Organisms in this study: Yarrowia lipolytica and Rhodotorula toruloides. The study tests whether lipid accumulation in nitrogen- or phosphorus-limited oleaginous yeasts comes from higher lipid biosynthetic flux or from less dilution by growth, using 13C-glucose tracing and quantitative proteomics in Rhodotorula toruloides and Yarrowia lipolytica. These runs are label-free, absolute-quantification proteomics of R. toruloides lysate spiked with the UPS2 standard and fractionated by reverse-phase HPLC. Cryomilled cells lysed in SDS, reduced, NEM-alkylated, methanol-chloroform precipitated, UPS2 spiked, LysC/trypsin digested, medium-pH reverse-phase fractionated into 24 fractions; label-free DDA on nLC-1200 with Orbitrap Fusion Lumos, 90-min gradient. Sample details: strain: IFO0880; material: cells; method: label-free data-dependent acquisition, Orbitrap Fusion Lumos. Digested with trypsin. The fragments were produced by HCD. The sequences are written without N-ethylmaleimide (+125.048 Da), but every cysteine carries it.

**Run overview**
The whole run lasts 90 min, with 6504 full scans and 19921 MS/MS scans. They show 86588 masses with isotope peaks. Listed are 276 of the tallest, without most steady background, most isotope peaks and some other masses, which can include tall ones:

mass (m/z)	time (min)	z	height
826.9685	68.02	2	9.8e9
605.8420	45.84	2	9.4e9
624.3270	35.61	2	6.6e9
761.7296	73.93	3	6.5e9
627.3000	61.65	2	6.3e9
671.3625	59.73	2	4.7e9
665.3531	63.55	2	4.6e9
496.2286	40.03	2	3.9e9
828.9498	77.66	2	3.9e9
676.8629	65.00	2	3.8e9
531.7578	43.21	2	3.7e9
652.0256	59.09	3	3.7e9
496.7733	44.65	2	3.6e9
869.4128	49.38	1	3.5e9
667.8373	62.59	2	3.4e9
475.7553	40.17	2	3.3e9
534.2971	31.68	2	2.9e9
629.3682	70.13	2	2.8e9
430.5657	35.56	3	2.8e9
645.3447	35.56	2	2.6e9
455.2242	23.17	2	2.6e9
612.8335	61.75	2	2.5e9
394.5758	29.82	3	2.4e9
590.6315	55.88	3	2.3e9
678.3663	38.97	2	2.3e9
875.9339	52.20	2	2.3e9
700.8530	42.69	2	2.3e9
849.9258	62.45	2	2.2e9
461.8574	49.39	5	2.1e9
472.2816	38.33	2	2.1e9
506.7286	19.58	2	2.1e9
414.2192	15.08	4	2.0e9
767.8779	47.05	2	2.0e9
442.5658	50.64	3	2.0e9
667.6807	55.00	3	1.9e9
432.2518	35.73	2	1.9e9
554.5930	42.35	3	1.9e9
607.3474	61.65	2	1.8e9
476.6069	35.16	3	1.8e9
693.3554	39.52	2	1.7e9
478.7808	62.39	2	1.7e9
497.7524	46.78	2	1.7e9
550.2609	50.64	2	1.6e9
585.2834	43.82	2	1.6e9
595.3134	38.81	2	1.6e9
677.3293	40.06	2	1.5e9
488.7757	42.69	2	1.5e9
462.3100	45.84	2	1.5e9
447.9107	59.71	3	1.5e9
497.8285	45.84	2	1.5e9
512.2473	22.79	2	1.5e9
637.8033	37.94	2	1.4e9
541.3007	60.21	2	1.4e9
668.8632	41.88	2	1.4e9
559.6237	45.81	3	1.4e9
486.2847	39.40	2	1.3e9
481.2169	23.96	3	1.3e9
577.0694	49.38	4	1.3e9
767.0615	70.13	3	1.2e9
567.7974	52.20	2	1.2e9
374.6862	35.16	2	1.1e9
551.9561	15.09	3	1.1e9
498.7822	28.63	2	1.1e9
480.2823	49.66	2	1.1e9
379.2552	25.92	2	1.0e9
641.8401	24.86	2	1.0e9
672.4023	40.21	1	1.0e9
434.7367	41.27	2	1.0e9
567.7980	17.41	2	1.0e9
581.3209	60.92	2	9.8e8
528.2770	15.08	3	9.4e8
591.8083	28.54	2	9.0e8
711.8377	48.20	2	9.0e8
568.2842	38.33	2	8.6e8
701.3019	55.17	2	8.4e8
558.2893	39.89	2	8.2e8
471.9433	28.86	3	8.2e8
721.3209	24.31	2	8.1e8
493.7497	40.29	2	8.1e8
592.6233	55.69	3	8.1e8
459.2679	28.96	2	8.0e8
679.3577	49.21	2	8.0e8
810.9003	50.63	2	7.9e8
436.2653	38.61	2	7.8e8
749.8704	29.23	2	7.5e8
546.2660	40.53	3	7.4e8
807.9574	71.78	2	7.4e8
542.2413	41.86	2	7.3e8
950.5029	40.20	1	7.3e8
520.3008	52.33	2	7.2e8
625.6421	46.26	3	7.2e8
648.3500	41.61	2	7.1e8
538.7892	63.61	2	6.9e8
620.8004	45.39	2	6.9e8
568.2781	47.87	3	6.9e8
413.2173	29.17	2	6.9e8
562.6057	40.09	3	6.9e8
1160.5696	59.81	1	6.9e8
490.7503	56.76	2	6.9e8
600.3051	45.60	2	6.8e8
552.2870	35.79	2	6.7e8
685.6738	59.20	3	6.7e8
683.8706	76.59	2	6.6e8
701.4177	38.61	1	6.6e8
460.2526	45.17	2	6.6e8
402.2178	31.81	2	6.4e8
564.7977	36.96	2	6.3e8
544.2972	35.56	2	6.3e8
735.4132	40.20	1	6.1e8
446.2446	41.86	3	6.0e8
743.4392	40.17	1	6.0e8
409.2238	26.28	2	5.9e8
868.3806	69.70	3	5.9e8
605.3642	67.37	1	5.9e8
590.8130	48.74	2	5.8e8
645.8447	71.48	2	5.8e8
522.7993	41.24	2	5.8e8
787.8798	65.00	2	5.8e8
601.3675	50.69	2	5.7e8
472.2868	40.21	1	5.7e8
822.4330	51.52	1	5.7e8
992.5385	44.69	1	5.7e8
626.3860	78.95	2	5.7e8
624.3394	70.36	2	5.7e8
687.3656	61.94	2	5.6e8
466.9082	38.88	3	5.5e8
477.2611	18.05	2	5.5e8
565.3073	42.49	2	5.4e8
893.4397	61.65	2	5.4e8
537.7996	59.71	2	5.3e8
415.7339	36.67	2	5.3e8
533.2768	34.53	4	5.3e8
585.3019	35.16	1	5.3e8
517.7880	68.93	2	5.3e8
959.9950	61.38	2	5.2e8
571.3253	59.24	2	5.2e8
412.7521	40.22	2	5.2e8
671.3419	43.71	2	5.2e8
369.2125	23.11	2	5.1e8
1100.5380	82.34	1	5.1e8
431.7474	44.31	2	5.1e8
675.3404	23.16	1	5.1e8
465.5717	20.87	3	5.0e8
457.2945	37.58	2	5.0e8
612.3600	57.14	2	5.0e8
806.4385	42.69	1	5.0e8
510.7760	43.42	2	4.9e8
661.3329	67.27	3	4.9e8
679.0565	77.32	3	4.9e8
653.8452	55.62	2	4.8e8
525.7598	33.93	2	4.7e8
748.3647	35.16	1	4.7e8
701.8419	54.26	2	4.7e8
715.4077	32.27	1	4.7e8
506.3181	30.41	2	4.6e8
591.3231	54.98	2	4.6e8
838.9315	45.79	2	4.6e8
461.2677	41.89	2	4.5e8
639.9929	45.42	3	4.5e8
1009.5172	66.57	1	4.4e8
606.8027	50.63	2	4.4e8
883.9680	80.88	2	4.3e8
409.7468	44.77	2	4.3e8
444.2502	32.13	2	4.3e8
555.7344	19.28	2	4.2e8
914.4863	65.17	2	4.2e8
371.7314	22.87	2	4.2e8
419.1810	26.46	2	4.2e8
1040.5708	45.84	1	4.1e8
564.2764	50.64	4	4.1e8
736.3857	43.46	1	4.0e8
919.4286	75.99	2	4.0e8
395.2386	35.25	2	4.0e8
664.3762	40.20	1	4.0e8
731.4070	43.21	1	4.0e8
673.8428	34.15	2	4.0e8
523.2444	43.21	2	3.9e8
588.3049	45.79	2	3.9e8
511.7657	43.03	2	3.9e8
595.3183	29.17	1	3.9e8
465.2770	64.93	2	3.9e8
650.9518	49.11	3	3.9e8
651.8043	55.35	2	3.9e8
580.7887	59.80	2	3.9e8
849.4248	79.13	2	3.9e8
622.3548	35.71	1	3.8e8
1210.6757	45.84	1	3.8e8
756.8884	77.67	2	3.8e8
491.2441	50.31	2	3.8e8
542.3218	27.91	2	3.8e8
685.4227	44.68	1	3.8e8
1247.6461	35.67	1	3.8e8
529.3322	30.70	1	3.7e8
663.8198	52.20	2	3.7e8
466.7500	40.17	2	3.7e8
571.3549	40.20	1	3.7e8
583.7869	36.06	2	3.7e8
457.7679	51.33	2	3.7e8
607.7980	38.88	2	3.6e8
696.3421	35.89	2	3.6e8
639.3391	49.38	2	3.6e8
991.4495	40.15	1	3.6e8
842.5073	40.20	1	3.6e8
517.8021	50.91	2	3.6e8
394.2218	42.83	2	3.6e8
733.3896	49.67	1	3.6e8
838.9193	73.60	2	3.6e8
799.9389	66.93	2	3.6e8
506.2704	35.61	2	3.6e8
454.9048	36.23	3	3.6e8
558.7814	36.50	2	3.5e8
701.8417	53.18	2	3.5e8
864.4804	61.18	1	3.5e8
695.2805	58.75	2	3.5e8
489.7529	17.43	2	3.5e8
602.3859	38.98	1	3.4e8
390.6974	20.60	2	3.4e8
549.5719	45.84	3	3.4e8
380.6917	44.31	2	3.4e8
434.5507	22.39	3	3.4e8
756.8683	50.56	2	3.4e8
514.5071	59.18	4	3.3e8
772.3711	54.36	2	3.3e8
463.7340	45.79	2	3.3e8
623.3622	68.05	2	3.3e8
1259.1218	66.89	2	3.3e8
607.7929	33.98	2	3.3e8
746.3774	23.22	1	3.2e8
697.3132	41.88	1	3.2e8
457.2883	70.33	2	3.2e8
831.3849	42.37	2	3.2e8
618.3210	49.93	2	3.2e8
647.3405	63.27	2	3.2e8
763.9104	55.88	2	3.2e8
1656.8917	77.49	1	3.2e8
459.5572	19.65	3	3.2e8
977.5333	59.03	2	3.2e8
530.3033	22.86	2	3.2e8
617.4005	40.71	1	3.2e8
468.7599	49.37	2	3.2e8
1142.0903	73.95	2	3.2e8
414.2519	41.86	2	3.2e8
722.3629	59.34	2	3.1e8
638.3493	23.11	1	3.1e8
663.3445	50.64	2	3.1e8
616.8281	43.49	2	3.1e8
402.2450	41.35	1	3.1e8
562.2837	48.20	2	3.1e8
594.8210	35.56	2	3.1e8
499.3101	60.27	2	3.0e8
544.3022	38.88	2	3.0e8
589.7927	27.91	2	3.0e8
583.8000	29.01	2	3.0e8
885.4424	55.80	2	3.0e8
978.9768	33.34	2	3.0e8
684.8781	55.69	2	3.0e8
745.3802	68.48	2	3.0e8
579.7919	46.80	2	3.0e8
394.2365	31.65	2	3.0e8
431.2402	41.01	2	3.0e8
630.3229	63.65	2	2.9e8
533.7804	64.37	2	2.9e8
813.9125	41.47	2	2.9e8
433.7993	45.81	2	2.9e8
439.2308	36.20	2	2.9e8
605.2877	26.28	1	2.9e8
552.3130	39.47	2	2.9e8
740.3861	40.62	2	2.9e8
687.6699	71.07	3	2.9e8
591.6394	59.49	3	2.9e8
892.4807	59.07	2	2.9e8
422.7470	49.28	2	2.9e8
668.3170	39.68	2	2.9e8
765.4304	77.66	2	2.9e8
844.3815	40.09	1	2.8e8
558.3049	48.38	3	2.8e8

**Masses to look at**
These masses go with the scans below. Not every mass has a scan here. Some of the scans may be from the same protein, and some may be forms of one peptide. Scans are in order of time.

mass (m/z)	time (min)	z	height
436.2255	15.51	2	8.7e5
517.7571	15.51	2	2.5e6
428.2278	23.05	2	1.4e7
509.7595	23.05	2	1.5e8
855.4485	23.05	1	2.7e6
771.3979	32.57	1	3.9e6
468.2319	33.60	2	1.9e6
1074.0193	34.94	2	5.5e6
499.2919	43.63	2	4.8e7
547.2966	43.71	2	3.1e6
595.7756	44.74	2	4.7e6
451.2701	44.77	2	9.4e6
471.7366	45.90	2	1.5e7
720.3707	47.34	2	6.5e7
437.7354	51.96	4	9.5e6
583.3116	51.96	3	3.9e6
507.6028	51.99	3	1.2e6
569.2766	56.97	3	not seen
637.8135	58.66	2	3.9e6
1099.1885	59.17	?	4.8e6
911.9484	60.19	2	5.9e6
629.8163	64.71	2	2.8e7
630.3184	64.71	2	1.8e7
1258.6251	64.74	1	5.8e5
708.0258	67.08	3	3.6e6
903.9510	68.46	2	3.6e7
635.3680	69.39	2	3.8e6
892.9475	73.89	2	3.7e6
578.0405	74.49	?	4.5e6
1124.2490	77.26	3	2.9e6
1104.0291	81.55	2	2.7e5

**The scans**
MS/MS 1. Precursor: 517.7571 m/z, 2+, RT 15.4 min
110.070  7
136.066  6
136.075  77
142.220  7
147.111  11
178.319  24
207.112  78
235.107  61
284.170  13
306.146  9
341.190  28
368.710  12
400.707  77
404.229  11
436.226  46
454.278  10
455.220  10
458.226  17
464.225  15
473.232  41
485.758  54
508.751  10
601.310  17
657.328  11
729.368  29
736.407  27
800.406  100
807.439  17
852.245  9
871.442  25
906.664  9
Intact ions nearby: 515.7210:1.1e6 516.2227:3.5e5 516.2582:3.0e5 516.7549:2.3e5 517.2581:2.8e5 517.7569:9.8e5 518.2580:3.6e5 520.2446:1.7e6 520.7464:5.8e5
Match: YAAQM(ox)IGHK - high
Marked peaks:
  800.41 y7
  207.11 a2
  136.08 immonium Y
  400.71 y7 2+
  235.11 b2
  485.76 precursor-CH4SO 2+
  436.23 y8 2+
  729.37 y6
  341.19 y3
  736.41 y7-CH4SO
  871.44 y8
  601.31 y5
  807.44 y8-CH4SO
  284.17 y2
  368.71 y7-CH4SO 2+
  147.11 y1
  404.23 y8-CH4SO 2+
  508.75 precursor-H2O 2+
  454.28 y4
  306.15 b3
  110.07 immonium H

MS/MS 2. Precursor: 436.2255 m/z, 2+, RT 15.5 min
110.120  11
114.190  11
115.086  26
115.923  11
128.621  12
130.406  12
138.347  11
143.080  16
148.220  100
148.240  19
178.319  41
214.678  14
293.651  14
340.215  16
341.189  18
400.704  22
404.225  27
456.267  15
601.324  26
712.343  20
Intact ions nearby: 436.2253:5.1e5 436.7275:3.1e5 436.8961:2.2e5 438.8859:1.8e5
Against scan 1, the neutral mass is about 163.06 Da lighter. The two peak together, so the shorter may have broken off the longer in the ion source. Shared peaks include that scan's y3, y5 and y7 2+. Shifted by that mass: scan 1's b3 to 143.08 (b2 here).
Match: AAQM(ox)IGHK - fairly high; else AAQMIGH(ox)K - very low
Marked peaks (first sequence):
  404.23 precursor-CH4SO 2+
  601.32 y5
  115.09 a2
  400.70 y7 2+
  712.34 y6-NH3
  341.19 y3
  143.08 b2

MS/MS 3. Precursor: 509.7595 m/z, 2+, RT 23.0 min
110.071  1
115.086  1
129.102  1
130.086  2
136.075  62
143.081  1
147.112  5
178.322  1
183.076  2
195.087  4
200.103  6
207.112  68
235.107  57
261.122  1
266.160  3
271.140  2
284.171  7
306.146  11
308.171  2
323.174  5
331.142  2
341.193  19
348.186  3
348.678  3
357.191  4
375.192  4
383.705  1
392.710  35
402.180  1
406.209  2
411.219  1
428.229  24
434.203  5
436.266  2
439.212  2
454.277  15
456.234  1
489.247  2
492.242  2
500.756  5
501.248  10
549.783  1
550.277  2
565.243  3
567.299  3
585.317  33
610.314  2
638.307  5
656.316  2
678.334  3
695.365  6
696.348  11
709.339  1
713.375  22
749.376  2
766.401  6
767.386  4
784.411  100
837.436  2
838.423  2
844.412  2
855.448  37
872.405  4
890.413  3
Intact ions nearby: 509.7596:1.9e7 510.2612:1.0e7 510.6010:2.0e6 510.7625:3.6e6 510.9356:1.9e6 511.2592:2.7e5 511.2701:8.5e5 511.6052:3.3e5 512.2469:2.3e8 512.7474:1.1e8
Against scan 1, the neutral mass is about 16.00 Da lighter. Recurring here: that scan's b2, b3, y1, y2, y3 and y4. Shifted by that mass, divided by the ion's charge: scan 1's y5 to 585.32, y6 to 713.38, y7 to 784.41, y7 2+ to 392.71, y8 to 855.45.
Match: YAAQMIGHK - high
Marked peaks:
  784.41 y7
  207.11 a2
  136.08 immonium Y
  235.11 b2
  855.45 y8
  392.71 y7 2+
  585.32 y5
  428.23 y8 2+
  713.38 y6
  341.19 y3
  454.28 y4
  696.35 y6-NH3
  306.15 b3
  501.25 precursor-NH3 2+
  284.17 y2
  200.10 internal-AQ
  500.76 precursor-H2O 2+
  147.11 y1
  434.20 b4
  195.09 internal-GH
  872.41 b8
  767.39 y7-NH3
  357.19 y6 2+
  348.68 y6-NH3 2+
  565.24 b5
  266.16 y2-H2O
  678.33 b6
  271.14 internal-AAQ
  331.14 internal-AQM
  838.42 y8-NH3
  130.09 y1-NH3
  436.27 y4-H2O
  844.41 a8
  439.21 internal-MIGH
  308.17 internal-IGH
  406.21 a4
  110.07 immonium H
  115.09 internal-AA-CO
  402.18 internal-AAQM
  129.10 y1-H2O
  143.08 internal-AA

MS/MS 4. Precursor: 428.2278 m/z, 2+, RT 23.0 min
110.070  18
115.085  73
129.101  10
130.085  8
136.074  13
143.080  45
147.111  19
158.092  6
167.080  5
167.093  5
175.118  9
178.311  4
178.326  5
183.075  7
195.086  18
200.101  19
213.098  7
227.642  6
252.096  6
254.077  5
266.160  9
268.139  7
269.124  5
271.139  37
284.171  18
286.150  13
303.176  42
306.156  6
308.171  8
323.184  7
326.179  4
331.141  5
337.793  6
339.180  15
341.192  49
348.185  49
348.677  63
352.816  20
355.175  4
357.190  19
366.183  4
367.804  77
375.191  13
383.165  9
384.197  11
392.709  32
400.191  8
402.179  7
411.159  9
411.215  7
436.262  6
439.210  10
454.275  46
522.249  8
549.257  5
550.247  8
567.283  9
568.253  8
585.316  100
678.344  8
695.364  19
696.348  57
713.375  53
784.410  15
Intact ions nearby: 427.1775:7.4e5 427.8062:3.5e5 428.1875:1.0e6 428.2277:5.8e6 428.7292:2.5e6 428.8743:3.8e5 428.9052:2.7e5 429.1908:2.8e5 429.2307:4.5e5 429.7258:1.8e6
Against scan 2, this peptide measures about 16.00 Da lighter. The peaks in common include scan 2's b2 and y3. Moved by the same mass, divided by the ion's charge: that scan's y5 to 585.32, y7 2+ to 392.71.
Match: AAQMIGHK - high
Marked peaks:
  585.32 y5
  115.09 a2
  348.68 y6-NH3 2+
  696.35 y6-NH3
  713.38 y6
  341.19 y3
  454.28 y4
  143.08 b2
  271.14 b3
  392.71 y7 2+
  200.10 internal-AQ
  147.11 y1
  357.19 y6 2+
  110.07 immonium H
  284.17 y2
  195.09 internal-GH
  784.41 y7
  384.20 y7-NH3 2+
  129.10 y1-H2O
  439.21 internal-MIGH
  266.16 y2-H2O
  308.17 internal-IGH
  130.09 y1-NH3
  323.18 y3-H2O
  402.18 b4
  436.26 y4-H2O
  227.64 y4 2+
  167.09 internal-GH-CO
  331.14 internal-AQM
  355.18 b7 2+

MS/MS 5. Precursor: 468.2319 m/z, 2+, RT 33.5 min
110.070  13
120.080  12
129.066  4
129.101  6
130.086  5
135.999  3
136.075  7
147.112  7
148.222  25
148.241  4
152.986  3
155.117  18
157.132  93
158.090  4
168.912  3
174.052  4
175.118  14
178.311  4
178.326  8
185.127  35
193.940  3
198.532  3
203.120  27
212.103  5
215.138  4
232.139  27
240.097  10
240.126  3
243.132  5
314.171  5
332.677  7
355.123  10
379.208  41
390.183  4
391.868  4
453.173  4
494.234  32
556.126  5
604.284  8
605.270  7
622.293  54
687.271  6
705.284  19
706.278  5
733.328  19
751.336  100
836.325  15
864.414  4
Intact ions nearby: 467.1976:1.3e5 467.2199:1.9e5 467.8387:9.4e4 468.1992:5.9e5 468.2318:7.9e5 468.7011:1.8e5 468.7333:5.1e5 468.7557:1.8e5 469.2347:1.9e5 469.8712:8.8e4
Match: ALEQDFGR - high
Marked peaks:
  751.34 y6
  157.13 a2
  622.29 y5
  379.21 y3
  185.13 b2
  494.23 y4
  232.14 y2
  733.33 y6-H2O
  175.12 y1
  120.08 immonium F
  604.28 y5-H2O
  605.27 y5-NH3
  243.13 internal-LE
  314.17 b3
  864.41 y7
  215.14 internal-LE-CO
  158.09 y1-NH3

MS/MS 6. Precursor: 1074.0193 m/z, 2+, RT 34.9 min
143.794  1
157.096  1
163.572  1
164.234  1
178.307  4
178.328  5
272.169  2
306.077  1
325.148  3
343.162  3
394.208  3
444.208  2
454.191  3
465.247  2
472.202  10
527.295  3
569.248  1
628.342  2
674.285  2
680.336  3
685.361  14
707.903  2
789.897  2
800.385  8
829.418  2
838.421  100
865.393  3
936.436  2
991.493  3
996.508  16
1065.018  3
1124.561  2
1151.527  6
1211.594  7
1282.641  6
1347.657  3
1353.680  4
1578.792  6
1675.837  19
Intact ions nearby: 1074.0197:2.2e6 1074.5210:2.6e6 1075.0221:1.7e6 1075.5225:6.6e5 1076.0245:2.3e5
Match: SPSAEPPQAASQPVN(deam)GTPASPR - high
Marked peaks:
  838.42 y17 2+
  1675.84 y17
  996.51 y10
  685.36 y7
  472.20 b5
  800.39 y8
  1211.59 y12
  1282.64 y13
  1578.79 y16
  1151.53 b12
  1353.68 y14
  527.30 y5
  1065.02 precursor-H2O 2+
  454.19 b5-H2O
  394.21 internal-PPQA
  865.39 b9
  1347.66 b14
  343.16 b4
  325.15 b4-H2O
  936.44 b10
  829.42 y17-H2O 2+
  444.21 a5
  1124.56 y11
  272.17 y2
  465.25 internal-PPQAA
  789.90 y16 2+
  628.34 y6
  569.25 b6
  157.10 a2

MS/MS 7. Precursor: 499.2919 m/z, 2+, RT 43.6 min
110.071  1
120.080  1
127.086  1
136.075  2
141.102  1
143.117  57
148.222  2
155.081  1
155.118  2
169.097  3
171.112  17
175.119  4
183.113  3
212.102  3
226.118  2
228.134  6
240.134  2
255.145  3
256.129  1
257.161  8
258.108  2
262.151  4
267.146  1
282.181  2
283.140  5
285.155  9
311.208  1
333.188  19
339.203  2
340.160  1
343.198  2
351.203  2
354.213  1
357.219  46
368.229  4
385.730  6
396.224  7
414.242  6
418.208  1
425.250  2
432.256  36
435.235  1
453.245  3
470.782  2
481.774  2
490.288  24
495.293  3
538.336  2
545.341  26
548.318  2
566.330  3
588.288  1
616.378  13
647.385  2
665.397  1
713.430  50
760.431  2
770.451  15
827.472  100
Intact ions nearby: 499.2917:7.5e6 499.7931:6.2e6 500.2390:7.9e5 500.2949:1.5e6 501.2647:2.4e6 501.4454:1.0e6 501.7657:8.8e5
Match: GLGGPALVASR - high
Marked peaks:
  827.47 y9
  143.12 a2
  713.43 y7
  357.22 y7 2+
  432.26 y4
  545.34 y5
  490.29 precursor-H2O 2+
  333.19 y3
  171.11 b2
  770.45 y8
  616.38 y6
  285.16 b4
  257.16 a4
  385.73 y8 2+
  228.13 b3
  414.24 y9 2+
  283.14 internal-GGPA
  262.15 y2
  175.12 y1
  566.33 b7
  212.10 internal-GGP
  453.25 b6
  169.10 internal-PA
  548.32 b7-H2O
  538.34 a7
  282.18 internal-PAL
  226.12 internal-GPA
  425.25 a6
  470.78 y10 2+
  339.20 internal-GPAL
  647.39 b8-H2O
  155.08 internal-GP
  141.10 internal-PA-CO
  127.09 internal-GP-CO
  267.15 b4-H2O
  665.40 b8
  435.24 b6-H2O

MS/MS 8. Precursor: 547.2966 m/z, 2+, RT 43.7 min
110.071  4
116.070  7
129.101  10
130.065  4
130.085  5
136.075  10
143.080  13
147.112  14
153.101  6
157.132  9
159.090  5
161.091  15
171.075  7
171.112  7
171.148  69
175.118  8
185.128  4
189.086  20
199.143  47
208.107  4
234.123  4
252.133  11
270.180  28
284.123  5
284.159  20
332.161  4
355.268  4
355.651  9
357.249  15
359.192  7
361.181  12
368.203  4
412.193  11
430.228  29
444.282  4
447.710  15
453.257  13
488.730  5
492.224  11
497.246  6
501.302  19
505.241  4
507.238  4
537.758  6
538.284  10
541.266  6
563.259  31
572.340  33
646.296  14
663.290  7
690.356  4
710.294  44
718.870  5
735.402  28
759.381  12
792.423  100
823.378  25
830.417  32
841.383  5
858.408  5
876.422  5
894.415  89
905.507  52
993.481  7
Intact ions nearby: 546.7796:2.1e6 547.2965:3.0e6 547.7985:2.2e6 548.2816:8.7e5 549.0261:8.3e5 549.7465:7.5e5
Match: STLGYAGSPLK - high
Marked peaks:
  792.42 y8
  905.51 y9
  572.34 y6
  735.40 y7
  284.16 b3-H2O
  189.09 b2
  501.30 y5
  357.25 y3
  161.09 a2
  147.11 y1
  453.26 y9 2+
  136.08 immonium Y
  129.10 y1-H2O
  171.08 b2-H2O
  359.19 b4
  130.09 y1-NH3
  368.20 y7 2+
  444.28 y4

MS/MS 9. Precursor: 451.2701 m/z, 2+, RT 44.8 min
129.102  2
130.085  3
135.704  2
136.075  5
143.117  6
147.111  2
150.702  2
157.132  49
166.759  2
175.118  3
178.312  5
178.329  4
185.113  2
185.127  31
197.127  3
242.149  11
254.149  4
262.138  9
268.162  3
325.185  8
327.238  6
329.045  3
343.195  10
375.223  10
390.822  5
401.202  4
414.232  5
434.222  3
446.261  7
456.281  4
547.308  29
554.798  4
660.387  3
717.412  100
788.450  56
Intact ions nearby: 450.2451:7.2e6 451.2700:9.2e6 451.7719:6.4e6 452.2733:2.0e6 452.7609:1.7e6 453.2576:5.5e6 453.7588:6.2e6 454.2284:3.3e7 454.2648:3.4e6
Match: LAGITAIDK - high
Marked peaks:
  717.41 y7
  788.45 y8
  157.13 a2
  185.13 b2
  547.31 y5
  242.15 b3
  375.22 y3
  343.20 internal-AGIT
  262.14 y2
  446.26 y4
  456.28 b5
  401.20 internal-TAID
  660.39 y6
  130.09 y1-NH3
  129.10 y1-H2O
  147.11 y1

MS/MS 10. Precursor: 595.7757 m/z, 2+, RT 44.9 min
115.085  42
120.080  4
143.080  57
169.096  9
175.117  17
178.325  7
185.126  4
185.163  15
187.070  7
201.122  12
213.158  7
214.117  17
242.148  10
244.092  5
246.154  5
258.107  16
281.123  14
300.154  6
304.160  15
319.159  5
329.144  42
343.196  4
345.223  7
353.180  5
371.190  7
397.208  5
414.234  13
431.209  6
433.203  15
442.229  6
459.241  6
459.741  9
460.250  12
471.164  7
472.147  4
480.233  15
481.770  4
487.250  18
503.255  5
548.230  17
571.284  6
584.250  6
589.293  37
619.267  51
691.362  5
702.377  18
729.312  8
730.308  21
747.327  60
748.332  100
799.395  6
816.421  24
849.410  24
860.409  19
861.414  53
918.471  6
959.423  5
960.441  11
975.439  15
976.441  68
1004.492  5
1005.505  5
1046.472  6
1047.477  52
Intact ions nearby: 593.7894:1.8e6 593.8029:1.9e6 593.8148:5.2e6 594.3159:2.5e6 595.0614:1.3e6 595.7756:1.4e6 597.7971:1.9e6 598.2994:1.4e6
Match: Q(deam)GGMNIEDVAR - high
Marked peaks:
  589.29 y5
  816.42 y7
  702.38 y6
  175.12 y1
  460.25 y4
  345.22 y3
  471.16 b5-H2O
  187.07 b2
  584.25 b6-H2O
  571.28 y5-H2O
  799.40 y7-NH3
  246.15 y2
  1004.49 y9
  244.09 b3
  472.15 b5-NH3

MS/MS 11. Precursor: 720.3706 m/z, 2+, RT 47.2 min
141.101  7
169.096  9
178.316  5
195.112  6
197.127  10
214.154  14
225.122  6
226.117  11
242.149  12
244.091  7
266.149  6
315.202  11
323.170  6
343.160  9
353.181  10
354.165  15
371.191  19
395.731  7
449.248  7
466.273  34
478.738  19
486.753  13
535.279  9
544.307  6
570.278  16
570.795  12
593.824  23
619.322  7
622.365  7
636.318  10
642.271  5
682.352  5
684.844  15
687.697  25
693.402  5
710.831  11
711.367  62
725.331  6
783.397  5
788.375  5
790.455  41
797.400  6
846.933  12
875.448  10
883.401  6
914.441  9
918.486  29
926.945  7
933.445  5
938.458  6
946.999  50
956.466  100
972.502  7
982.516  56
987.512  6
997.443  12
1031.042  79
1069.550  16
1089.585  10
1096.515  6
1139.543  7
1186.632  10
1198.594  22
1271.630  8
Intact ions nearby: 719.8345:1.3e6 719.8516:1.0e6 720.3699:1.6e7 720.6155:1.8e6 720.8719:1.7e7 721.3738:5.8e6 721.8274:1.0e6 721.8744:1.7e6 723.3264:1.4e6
Match: QLELPAEDGATPAK - fairly high
Marked peaks:
  956.47 y10
  711.37 precursor-H2O 2+
  1198.59 y12
  478.74 y10 2+
  371.19 b3
  1069.55 y11
  354.17 b3-NH3
  214.15 a2
  242.15 b2
  315.20 y3
  353.18 b3-H2O
  535.28 y11 2+
  244.09 internal-DGA
  225.12 b2-NH3
  544.31 y6
  938.46 y10-H2O
  788.38 y8

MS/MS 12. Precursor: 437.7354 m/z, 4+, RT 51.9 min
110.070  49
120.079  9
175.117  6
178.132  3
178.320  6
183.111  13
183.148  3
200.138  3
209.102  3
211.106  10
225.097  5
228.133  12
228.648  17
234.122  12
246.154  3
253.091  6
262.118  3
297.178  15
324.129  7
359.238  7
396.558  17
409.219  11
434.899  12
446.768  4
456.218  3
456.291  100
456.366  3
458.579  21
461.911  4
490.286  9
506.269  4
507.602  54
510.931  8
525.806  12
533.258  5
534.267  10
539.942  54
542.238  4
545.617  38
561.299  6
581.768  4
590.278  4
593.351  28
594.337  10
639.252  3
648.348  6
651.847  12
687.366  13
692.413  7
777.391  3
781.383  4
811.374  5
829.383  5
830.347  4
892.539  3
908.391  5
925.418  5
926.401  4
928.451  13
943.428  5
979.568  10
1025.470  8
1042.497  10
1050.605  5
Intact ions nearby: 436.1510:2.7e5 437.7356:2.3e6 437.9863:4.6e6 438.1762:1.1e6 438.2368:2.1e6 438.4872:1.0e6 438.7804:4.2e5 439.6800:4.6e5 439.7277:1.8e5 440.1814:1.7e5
Match: LNFADHASSIVHPIAR - high
Marked peaks:
  456.29 y4
  507.60 y14 3+
  110.07 immonium H
  545.62 y15 3+
  593.35 y5
  458.58 y13 3+
  228.65 y4 2+
  396.56 y11 3+
  297.18 y5 2+
  687.37 y13 2+
  434.90 y12 3+
  228.13 b2
  525.81 y10 2+
  234.12 internal-NF-CO
  651.85 y12 2+
  979.57 y9
  594.34 y11 2+
  211.11 b2-NH3
  120.08 immonium F
  490.29 y9 2+
  359.24 y3
  692.41 y6
  324.13 internal-ADH
  175.12 y1
  253.09 internal-DH
  1050.61 y10
  943.43 b9
  925.42 b9-H2O
  225.10 internal-DH-CO
  926.40 b9-NH3
  446.77 y8 2+
  246.15 y2
  892.54 y8
  200.14 a2
  262.12 internal-NF
  209.10 internal-HA

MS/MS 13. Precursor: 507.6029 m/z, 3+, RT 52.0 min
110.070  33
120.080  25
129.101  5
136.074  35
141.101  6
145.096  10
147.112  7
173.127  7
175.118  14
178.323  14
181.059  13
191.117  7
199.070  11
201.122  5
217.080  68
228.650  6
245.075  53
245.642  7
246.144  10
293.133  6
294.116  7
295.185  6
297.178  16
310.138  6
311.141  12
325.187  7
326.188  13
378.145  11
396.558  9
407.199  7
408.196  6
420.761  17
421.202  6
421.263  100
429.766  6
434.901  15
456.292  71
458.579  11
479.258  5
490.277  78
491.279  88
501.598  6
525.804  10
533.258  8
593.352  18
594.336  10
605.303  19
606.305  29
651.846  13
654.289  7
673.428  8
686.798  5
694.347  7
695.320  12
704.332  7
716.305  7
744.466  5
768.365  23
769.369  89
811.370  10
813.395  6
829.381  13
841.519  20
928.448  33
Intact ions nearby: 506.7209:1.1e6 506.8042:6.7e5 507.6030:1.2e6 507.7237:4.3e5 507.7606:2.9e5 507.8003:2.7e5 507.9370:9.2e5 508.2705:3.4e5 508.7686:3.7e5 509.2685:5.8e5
Relative to scan 12, the neutral mass is about 227.13 Da lighter. Recurring here: that scan's y5, y5 2+, y10 2+, y11 2+, y11 3+, y12 2+, y12 3+ and y13 3+. Shifted by that mass: scan 12's b9 to 716.31 (b7 here).
Match: FADHASSIVHPIAR - high
Marked peaks:
  456.29 y4
  928.45 b9
  110.07 immonium H
  120.08 immonium F
  593.35 y5
  297.18 y5 2+
  434.90 y12 3+
  175.12 y1
  829.38 b8
  651.85 y12 2+
  458.58 y13 3+
  525.80 y10 2+
  811.37 b8-H2O
  594.34 y11 2+
  396.56 y11 3+
  533.26 b10 2+
  716.31 b7
  191.12 a2
  501.60 precursor-H2O 3+
  228.65 y4 2+

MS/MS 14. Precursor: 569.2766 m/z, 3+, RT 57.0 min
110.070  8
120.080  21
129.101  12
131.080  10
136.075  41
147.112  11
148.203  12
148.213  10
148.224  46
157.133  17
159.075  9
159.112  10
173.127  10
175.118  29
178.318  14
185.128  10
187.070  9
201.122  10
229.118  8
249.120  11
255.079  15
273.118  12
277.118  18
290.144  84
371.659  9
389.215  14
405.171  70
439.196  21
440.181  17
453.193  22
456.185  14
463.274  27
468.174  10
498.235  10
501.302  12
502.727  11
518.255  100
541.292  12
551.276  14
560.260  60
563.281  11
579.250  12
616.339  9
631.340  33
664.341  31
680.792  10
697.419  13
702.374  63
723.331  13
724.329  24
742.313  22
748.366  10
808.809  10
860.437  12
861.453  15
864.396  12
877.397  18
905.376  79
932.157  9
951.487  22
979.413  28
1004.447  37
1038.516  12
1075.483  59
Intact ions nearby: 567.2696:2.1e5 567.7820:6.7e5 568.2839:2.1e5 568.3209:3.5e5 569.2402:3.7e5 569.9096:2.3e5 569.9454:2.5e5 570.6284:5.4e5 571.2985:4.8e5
Match: NPTHEYYVAILN(deam)DR - high
Marked peaks:
  518.26 y4
  290.14 y2
  905.38 b7
  405.17 y3
  702.37 y6
  1075.48 b9
  136.08 immonium Y
  1004.45 b8
  631.34 y5
  175.12 y1
  742.31 b6
  453.19 b7 2+
  157.13 internal-AI-CO
  579.25 b5
  273.12 y2-NH3
  502.73 b8 2+
  185.13 internal-AI
  201.12 internal-LN(deam)-CO
  371.66 b6 2+
  229.12 internal-LN(deam)
  110.07 immonium H

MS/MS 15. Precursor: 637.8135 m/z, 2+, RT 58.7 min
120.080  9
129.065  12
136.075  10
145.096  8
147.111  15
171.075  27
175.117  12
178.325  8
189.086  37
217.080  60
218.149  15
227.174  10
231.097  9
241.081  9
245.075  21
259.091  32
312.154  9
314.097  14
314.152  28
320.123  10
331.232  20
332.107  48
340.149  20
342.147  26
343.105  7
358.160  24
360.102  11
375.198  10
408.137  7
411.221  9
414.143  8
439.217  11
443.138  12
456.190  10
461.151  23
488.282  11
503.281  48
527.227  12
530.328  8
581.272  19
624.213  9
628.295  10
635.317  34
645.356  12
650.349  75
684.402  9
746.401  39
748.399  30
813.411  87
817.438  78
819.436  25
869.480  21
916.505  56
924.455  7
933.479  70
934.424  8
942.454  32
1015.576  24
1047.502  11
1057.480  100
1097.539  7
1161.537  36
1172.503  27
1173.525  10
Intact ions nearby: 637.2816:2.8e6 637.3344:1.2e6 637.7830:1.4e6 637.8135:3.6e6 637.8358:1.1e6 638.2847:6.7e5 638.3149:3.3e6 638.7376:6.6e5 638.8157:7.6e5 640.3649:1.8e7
Match: ICNAIM(ox)LAER - high
Marked peaks:
  933.48 y8
  1161.54 y9
  635.32 y5
  748.40 y6
  314.15 a2
  342.15 b2
  819.44 y7
  869.48 y8-CH4SO
  581.27 y9 2+
  175.12 y1
  527.23 b4
  488.28 y4
  456.19 b3
  375.20 y3
  684.40 y6-CH4SO
  414.14 internal-CNA
  1097.54 y9-CH4SO
Probably mixed in: TDDEYFGDLAK [z=2] - y1 147.11, b2 217.08, y2 218.15, y3 331.23, b3 332.11, b4 461.15, y5 503.28, b5 624.21, y6 650.35, y7 813.41, y8 942.45, y9 1057.48, y10 1172.50

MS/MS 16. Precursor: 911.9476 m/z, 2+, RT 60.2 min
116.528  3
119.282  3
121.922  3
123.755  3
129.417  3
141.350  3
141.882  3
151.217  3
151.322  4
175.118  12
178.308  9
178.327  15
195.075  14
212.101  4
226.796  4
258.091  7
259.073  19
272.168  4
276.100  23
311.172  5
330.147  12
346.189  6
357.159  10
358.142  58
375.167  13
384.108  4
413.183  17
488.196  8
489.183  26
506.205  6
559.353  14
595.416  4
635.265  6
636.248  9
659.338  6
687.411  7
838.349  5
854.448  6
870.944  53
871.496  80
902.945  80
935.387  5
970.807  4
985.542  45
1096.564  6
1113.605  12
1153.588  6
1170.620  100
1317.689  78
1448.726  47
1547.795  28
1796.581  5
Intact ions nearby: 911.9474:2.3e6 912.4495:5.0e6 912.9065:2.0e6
Match: QM(ox)VMFGQNPSQGTLLR - high
Marked peaks:
  1170.62 y11
  902.95 precursor-H2O 2+
  871.50 y8
  1317.69 y12
  358.14 b3-NH3
  1448.73 y13
  985.54 y9
  1547.80 y14
  489.18 b4-NH3
  276.10 b2
  259.07 b2-NH3
  559.35 y5
  375.17 b3
  175.12 y1
  1113.61 y10
  357.16 b3-H2O
  636.25 b5-NH3
  488.20 b4-H2O
  258.09 b2-H2O
  687.41 y6
  1153.59 y11-NH3
  659.34 y12 2+
  635.27 b5-H2O
  1096.56 y10-NH3
  506.21 b4
  838.35 b7
  311.17 b3-CH4SO
  212.10 b2-CH4SO

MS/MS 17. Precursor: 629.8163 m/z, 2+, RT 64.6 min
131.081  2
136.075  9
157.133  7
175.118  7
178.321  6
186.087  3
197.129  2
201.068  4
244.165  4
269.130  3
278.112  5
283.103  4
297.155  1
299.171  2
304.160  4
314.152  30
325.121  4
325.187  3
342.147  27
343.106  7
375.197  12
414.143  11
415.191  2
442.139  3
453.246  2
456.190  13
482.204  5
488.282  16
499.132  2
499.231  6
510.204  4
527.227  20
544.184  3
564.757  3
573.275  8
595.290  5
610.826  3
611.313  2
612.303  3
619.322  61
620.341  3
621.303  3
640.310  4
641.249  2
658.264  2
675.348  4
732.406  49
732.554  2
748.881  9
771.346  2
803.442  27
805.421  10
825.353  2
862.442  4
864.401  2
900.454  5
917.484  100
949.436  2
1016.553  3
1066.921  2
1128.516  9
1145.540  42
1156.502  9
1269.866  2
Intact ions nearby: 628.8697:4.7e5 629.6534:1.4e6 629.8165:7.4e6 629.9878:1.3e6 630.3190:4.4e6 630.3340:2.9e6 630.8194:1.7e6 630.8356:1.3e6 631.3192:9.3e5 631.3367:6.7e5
Against scan 15, this peptide measures about 15.99 Da lighter. The peaks in common include scan 15's b2, b3, b4, y1, y3 and y4. Moved by the same mass: scan 15's y5 to 619.32, y6 to 732.41, y7 to 803.44, y8 to 917.48, y9 to 1145.54.
Match: ICNAIMLAER - high
Marked peaks:
  917.48 y8
  619.32 y5
  732.41 y6
  1145.54 y9
  314.15 a2
  342.15 b2
  803.44 y7
  527.23 b4
  488.28 y4
  456.19 b3
  375.20 y3
  414.14 internal-CNA
  1128.52 y9-NH3
  573.28 y9 2+
  343.11 internal-CN
  175.12 y1
  499.23 a4
  900.45 y8-NH3
  640.31 b5
  304.16 y2
  510.20 b4-NH3
  621.30 precursor-NH3 2+
  564.76 y9-NH3 2+
  186.09 internal-NA
  299.17 internal-NAI
  771.35 b6

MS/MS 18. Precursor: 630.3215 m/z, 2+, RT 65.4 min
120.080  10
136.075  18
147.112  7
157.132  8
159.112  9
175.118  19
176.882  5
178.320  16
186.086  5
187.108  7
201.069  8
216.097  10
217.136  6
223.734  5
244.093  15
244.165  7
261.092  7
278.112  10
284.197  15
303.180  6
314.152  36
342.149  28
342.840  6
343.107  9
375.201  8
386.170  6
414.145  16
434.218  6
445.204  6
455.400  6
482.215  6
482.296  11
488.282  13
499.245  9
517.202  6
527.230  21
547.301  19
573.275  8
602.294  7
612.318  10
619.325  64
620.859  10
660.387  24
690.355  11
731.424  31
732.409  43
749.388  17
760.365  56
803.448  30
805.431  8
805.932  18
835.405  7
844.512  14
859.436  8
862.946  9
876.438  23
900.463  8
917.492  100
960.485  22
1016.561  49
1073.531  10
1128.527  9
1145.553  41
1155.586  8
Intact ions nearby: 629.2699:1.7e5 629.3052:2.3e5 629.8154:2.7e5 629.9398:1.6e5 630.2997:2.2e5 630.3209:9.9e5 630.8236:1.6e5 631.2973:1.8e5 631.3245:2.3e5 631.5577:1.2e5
Match: ICNAIMLAER at M+1 - fairly high
Marked peaks:
  917.49 y8
  619.33 y5
  732.41 y6
  1145.55 y9
  314.15 a2
  803.45 y7
  342.15 b2
  527.23 b4
  175.12 y1
  414.15 internal-CNA
  488.28 y4
  1128.53 y9-NH3
  343.11 internal-CN
  573.28 y9 2+
  900.46 y8-NH3
  375.20 y3
  602.29 y5-NH3
  186.09 internal-NA

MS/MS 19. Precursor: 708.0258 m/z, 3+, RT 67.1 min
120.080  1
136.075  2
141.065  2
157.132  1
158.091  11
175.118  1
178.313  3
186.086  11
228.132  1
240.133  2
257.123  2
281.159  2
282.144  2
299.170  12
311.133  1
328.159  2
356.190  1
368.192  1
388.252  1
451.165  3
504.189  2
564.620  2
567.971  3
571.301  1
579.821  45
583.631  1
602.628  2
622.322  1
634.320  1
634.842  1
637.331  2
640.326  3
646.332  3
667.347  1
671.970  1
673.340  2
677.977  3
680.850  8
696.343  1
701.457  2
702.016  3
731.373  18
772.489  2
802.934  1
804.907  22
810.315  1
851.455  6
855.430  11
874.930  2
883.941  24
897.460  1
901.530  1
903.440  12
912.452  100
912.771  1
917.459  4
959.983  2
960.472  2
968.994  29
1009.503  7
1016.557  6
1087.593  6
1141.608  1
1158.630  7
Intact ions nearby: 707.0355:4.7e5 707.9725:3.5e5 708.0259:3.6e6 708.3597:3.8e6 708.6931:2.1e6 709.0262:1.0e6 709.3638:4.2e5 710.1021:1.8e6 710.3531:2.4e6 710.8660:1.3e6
Match: NALGGTFTSDPFSLSARPQR - high
Marked peaks:
  912.45 y17 2+
  579.82 y10 2+
  968.99 y18 2+
  883.94 y16 2+
  804.91 y14 2+
  731.37 y13 2+
  903.44 y17-H2O 2+
  299.17 b3
  158.09 a2
  855.43 y15 2+
  186.09 b2
  680.85 y12 2+
  1158.63 y10
  646.33 y18 3+
  702.02 precursor-H2O 3+
  282.14 b3-NH3
  281.16 b3-H2O
  637.33 y11 2+
  874.93 y16-H2O 2+
  959.98 y18-H2O 2+
  960.47 y18-NH3 2+
  120.08 immonium F
  356.19 b4
  175.12 y1
  228.13 internal-LGG
  571.30 y10-NH3 2+
  1141.61 y10-NH3

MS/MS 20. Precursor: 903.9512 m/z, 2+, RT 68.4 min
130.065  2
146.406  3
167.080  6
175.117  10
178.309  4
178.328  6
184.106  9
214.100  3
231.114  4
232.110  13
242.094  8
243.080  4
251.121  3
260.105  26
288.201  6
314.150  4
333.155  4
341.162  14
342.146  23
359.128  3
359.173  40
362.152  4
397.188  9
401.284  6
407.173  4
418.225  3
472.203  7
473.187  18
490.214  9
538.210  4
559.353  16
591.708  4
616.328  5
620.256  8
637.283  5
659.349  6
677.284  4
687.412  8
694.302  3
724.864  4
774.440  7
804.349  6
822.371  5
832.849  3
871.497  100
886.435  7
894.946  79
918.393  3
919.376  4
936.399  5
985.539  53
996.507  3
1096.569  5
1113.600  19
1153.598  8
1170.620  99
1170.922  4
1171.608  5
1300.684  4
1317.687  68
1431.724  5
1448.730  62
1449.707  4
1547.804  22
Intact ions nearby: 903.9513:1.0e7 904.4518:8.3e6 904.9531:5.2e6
Relative to scan 16, this peptide measures about 15.99 Da lighter. The peaks in common include scan 16's y8, y9, y10, y11, y12, y12 2+, y13 and y14. Moved by the same mass: that scan's b2 to 260.11, b3 to 359.17, b4 to 490.21, b7 to 822.37.
Match: QMVMFGQNPSQGTLLR - high
Marked peaks:
  871.50 y8
  1170.62 y11
  894.95 precursor-H2O 2+
  1317.69 y12
  1448.73 y13
  985.54 y9
  359.17 b3
  260.11 b2
  342.15 b3-NH3
  1547.80 y14
  1113.60 y10
  473.19 b4-NH3
  559.35 y5
  341.16 b3-H2O
  232.11 a2
  175.12 y1
  490.21 b4
  687.41 y6
  1153.60 y11-NH3
  620.26 b5-NH3
  242.09 b2-H2O
  774.44 y7
  472.20 b4-H2O
  659.35 y12 2+
  401.28 y3
  288.20 y2
  804.35 b7-H2O
  1431.72 y13-NH3
  637.28 b5
  1096.57 y10-NH3
  822.37 b7
  936.40 b8
  919.38 b8-NH3
  333.16 internal-FGQ
  724.86 y13 2+
  243.08 b2-NH3
  677.28 b6-NH3
  231.11 internal-MV
  918.39 b8-H2O
  694.30 b6

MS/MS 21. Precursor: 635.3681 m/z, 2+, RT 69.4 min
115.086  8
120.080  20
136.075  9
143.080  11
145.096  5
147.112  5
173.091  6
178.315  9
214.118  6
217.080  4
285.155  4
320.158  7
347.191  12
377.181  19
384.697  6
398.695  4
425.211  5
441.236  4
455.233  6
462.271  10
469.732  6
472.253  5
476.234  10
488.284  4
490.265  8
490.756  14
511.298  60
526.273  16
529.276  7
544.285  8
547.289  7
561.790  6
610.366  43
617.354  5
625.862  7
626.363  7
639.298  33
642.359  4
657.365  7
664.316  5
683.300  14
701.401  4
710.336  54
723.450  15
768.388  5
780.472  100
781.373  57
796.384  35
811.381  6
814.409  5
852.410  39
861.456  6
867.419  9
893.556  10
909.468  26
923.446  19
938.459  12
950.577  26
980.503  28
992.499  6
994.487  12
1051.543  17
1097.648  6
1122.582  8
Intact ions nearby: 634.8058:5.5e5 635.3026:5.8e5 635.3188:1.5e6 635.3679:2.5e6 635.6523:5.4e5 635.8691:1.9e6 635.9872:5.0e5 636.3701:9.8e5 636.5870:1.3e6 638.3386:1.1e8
Match: TAFGIGIVPPAAR - high
Marked peaks:
  780.47 y8
  511.30 y5
  610.37 y6
  950.58 y10
  120.08 immonium F
  377.18 b4
  723.45 y7
  893.56 y9
  462.27 a5
  490.27 b5
  626.36 precursor-H2O 2+
  320.16 b3
  529.28 b6-H2O
  547.29 b6
  173.09 b2
  1097.65 y11
  472.25 b5-H2O
  145.10 a2
  642.36 b7-H2O

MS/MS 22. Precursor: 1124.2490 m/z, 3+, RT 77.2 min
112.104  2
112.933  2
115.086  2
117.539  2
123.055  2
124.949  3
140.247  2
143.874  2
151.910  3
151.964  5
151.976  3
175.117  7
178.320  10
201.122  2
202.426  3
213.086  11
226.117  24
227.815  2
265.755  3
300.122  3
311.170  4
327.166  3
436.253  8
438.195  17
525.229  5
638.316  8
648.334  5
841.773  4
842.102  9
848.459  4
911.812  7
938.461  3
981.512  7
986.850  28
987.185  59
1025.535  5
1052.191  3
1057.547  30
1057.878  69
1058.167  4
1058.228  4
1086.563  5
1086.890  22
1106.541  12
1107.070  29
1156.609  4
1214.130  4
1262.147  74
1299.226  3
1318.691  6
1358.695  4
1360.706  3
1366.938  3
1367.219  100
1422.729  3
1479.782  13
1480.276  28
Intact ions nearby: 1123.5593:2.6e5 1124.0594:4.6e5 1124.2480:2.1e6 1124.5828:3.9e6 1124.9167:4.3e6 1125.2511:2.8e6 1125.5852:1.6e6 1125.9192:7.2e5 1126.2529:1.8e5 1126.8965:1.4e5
Match: ISPDPQPLPNVPAVASTSFLSPTQASQRPPDR - fairly high
Marked peaks:
  1367.22 y26 2+
  1262.15 y24 2+
  1057.88 y30 3+ isotope
  1057.55 y30 3+
  1107.07 y21 2+
  1480.28 y28 2+ isotope
  438.20 internal-PDPQ
  1479.78 y28 2+
  638.32 b6
  436.25 internal-PQPL
  175.12 y1
  1318.69 y25 2+
  648.33 internal-PDPQPL
  1086.56 y31 3+
  1156.61 y22 2+
  1358.70 y26-NH3 2+
  848.46 b8
  311.17 internal-PNV
  1422.73 y27-NH3 2+
  300.12 internal-SPD
  327.17 internal-PTQ
  201.12 b2

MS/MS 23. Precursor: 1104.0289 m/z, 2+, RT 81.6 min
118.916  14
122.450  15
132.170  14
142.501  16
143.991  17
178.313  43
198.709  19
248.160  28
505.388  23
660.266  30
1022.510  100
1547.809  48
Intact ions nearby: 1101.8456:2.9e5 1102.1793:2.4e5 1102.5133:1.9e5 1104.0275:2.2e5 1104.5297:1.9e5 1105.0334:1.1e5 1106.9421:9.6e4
Match: (ac)-AAMQDTPIDSIPQAYDTVTK - low
Marked peaks:
  1022.51 y9
  1547.81 y14
  660.27 b6
  248.16 y2

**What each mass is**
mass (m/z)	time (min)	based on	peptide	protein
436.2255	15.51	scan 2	AAQM(ox)IGHK (site uncertain)	Succinate--CoA ligase [ADP-forming] subunit beta, mitochondrial (A0A0K3CFM7)
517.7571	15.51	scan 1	YAAQM(ox)IGHK	Succinate--CoA ligase [ADP-forming] subunit beta, mitochondrial (A0A0K3CFM7)
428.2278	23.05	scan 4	AAQMIGHK	Succinate--CoA ligase [ADP-forming] subunit beta, mitochondrial (A0A0K3CFM7)
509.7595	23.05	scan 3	YAAQMIGHK	Succinate--CoA ligase [ADP-forming] subunit beta, mitochondrial (A0A0K3CFM7)
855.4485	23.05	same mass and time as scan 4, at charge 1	AAQMIGHK	Succinate--CoA ligase [ADP-forming] subunit beta, mitochondrial (A0A0K3CFM7)
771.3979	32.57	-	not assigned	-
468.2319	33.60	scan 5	ALEQDFGR	Aldehyde dehydrogenase (A0A061BG46)
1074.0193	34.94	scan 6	SPSAEPPQAASQPVN(deam)GTPASPR	FGENESH: predicted gene_6.502 protein (A0A0K3CDA4)
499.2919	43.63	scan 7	GLGGPALVASR	Succinate--CoA ligase [ADP-forming] subunit beta, mitochondrial (A0A0K3CFM7)
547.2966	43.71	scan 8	STLGYAGSPLK	FGENESH: predicted gene_6.502 protein (A0A0K3CDA4)
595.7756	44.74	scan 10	Q(deam)GGMNIEDVAR	Succinate--CoA ligase [ADP-forming] subunit beta, mitochondrial (A0A0K3CFM7)
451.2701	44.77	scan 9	LAGITAIDK	Serine/threonine-protein kinase TOR (A0A0K3C9A5)
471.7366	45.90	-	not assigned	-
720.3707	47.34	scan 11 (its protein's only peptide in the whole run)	QLELPAEDGATPAK	Major facilitator superfamily (MFS) profile domain-containing protein (A0A2T0AHF9) (rests on one peptide)
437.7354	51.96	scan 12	LNFADHASSIVHPIAR	Serine/threonine-protein kinase TOR (A0A0K3C9A5)
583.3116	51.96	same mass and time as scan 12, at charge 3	LNFADHASSIVHPIAR	Serine/threonine-protein kinase TOR (A0A0K3C9A5)
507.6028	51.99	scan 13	FADHASSIVHPIAR	Serine/threonine-protein kinase TOR (A0A0K3C9A5)
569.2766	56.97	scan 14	NPTHEYYVAILN(deam)DR	Succinate--CoA ligase [ADP-forming] subunit beta, mitochondrial (A0A0K3CFM7)
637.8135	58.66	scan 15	ICNAIM(ox)LAER	Succinate--CoA ligase [ADP-forming] subunit beta, mitochondrial (A0A0K3CFM7)
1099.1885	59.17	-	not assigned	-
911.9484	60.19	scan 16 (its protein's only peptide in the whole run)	QM(ox)VMFGQNPSQGTLLR	Protein-serine/threonine kinase (A0A511KB65) (rests on one peptide)
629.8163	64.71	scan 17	ICNAIMLAER	Succinate--CoA ligase [ADP-forming] subunit beta, mitochondrial (A0A0K3CFM7)
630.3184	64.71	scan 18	ICNAIMLAER at M+1	Succinate--CoA ligase [ADP-forming] subunit beta, mitochondrial (A0A0K3CFM7)
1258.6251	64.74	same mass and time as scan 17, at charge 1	ICNAIMLAER	Succinate--CoA ligase [ADP-forming] subunit beta, mitochondrial (A0A0K3CFM7)
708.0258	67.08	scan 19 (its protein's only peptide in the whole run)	NALGGTFTSDPFSLSARPQR	glucan 1,3-beta-glucosidase (A0A2T0ABY0) (rests on one peptide)
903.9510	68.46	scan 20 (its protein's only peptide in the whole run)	QMVMFGQNPSQGTLLR	Protein-serine/threonine kinase (A0A511KB65) (rests on one peptide)
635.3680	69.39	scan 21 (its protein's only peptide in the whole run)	TAFGIGIVPPAAR	FGENESH: predicted gene_2.690 protein (A0A0K3CAT9) (rests on one peptide)
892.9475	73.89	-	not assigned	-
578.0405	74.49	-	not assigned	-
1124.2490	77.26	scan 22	ISPDPQPLPNVPAVASTSFLSPTQASQRPPDR	FGENESH: predicted gene_6.502 protein (A0A0K3CDA4)
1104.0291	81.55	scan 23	(ac)-AAMQDTPIDSIPQAYDTVTK (uncertain)	Aldehyde dehydrogenase (A0A061BG46), if the peptide is right

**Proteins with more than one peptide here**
- Scans 1, 2, 3, 4, 7, 10, 14, 15, 17 and 18: 6 peptides of Succinate--CoA ligase [ADP-forming] subunit beta, mitochondrial (FGENESH: predicted gene_8.240, A0A0K3CFM7). These scans cover residues 106-114, 126-135 and 137-172 of its 420 residues.
- Scans 6, 8 and 22: 3 peptides of FGENESH: predicted gene_6.502 protein (FGENESH: predicted gene_6.502, A0A0K3CDA4). These scans cover residues 889-899, 1062-1093 and 1298-1319 of its 1516 residues.
- Scans 9, 12 and 13: 3 peptides of Serine/threonine-protein kinase TOR (FGENESH: predicted gene_2.130, A0A0K3C9A5). These scans cover residues 82-90 and 1037-1052 of its 2364 residues.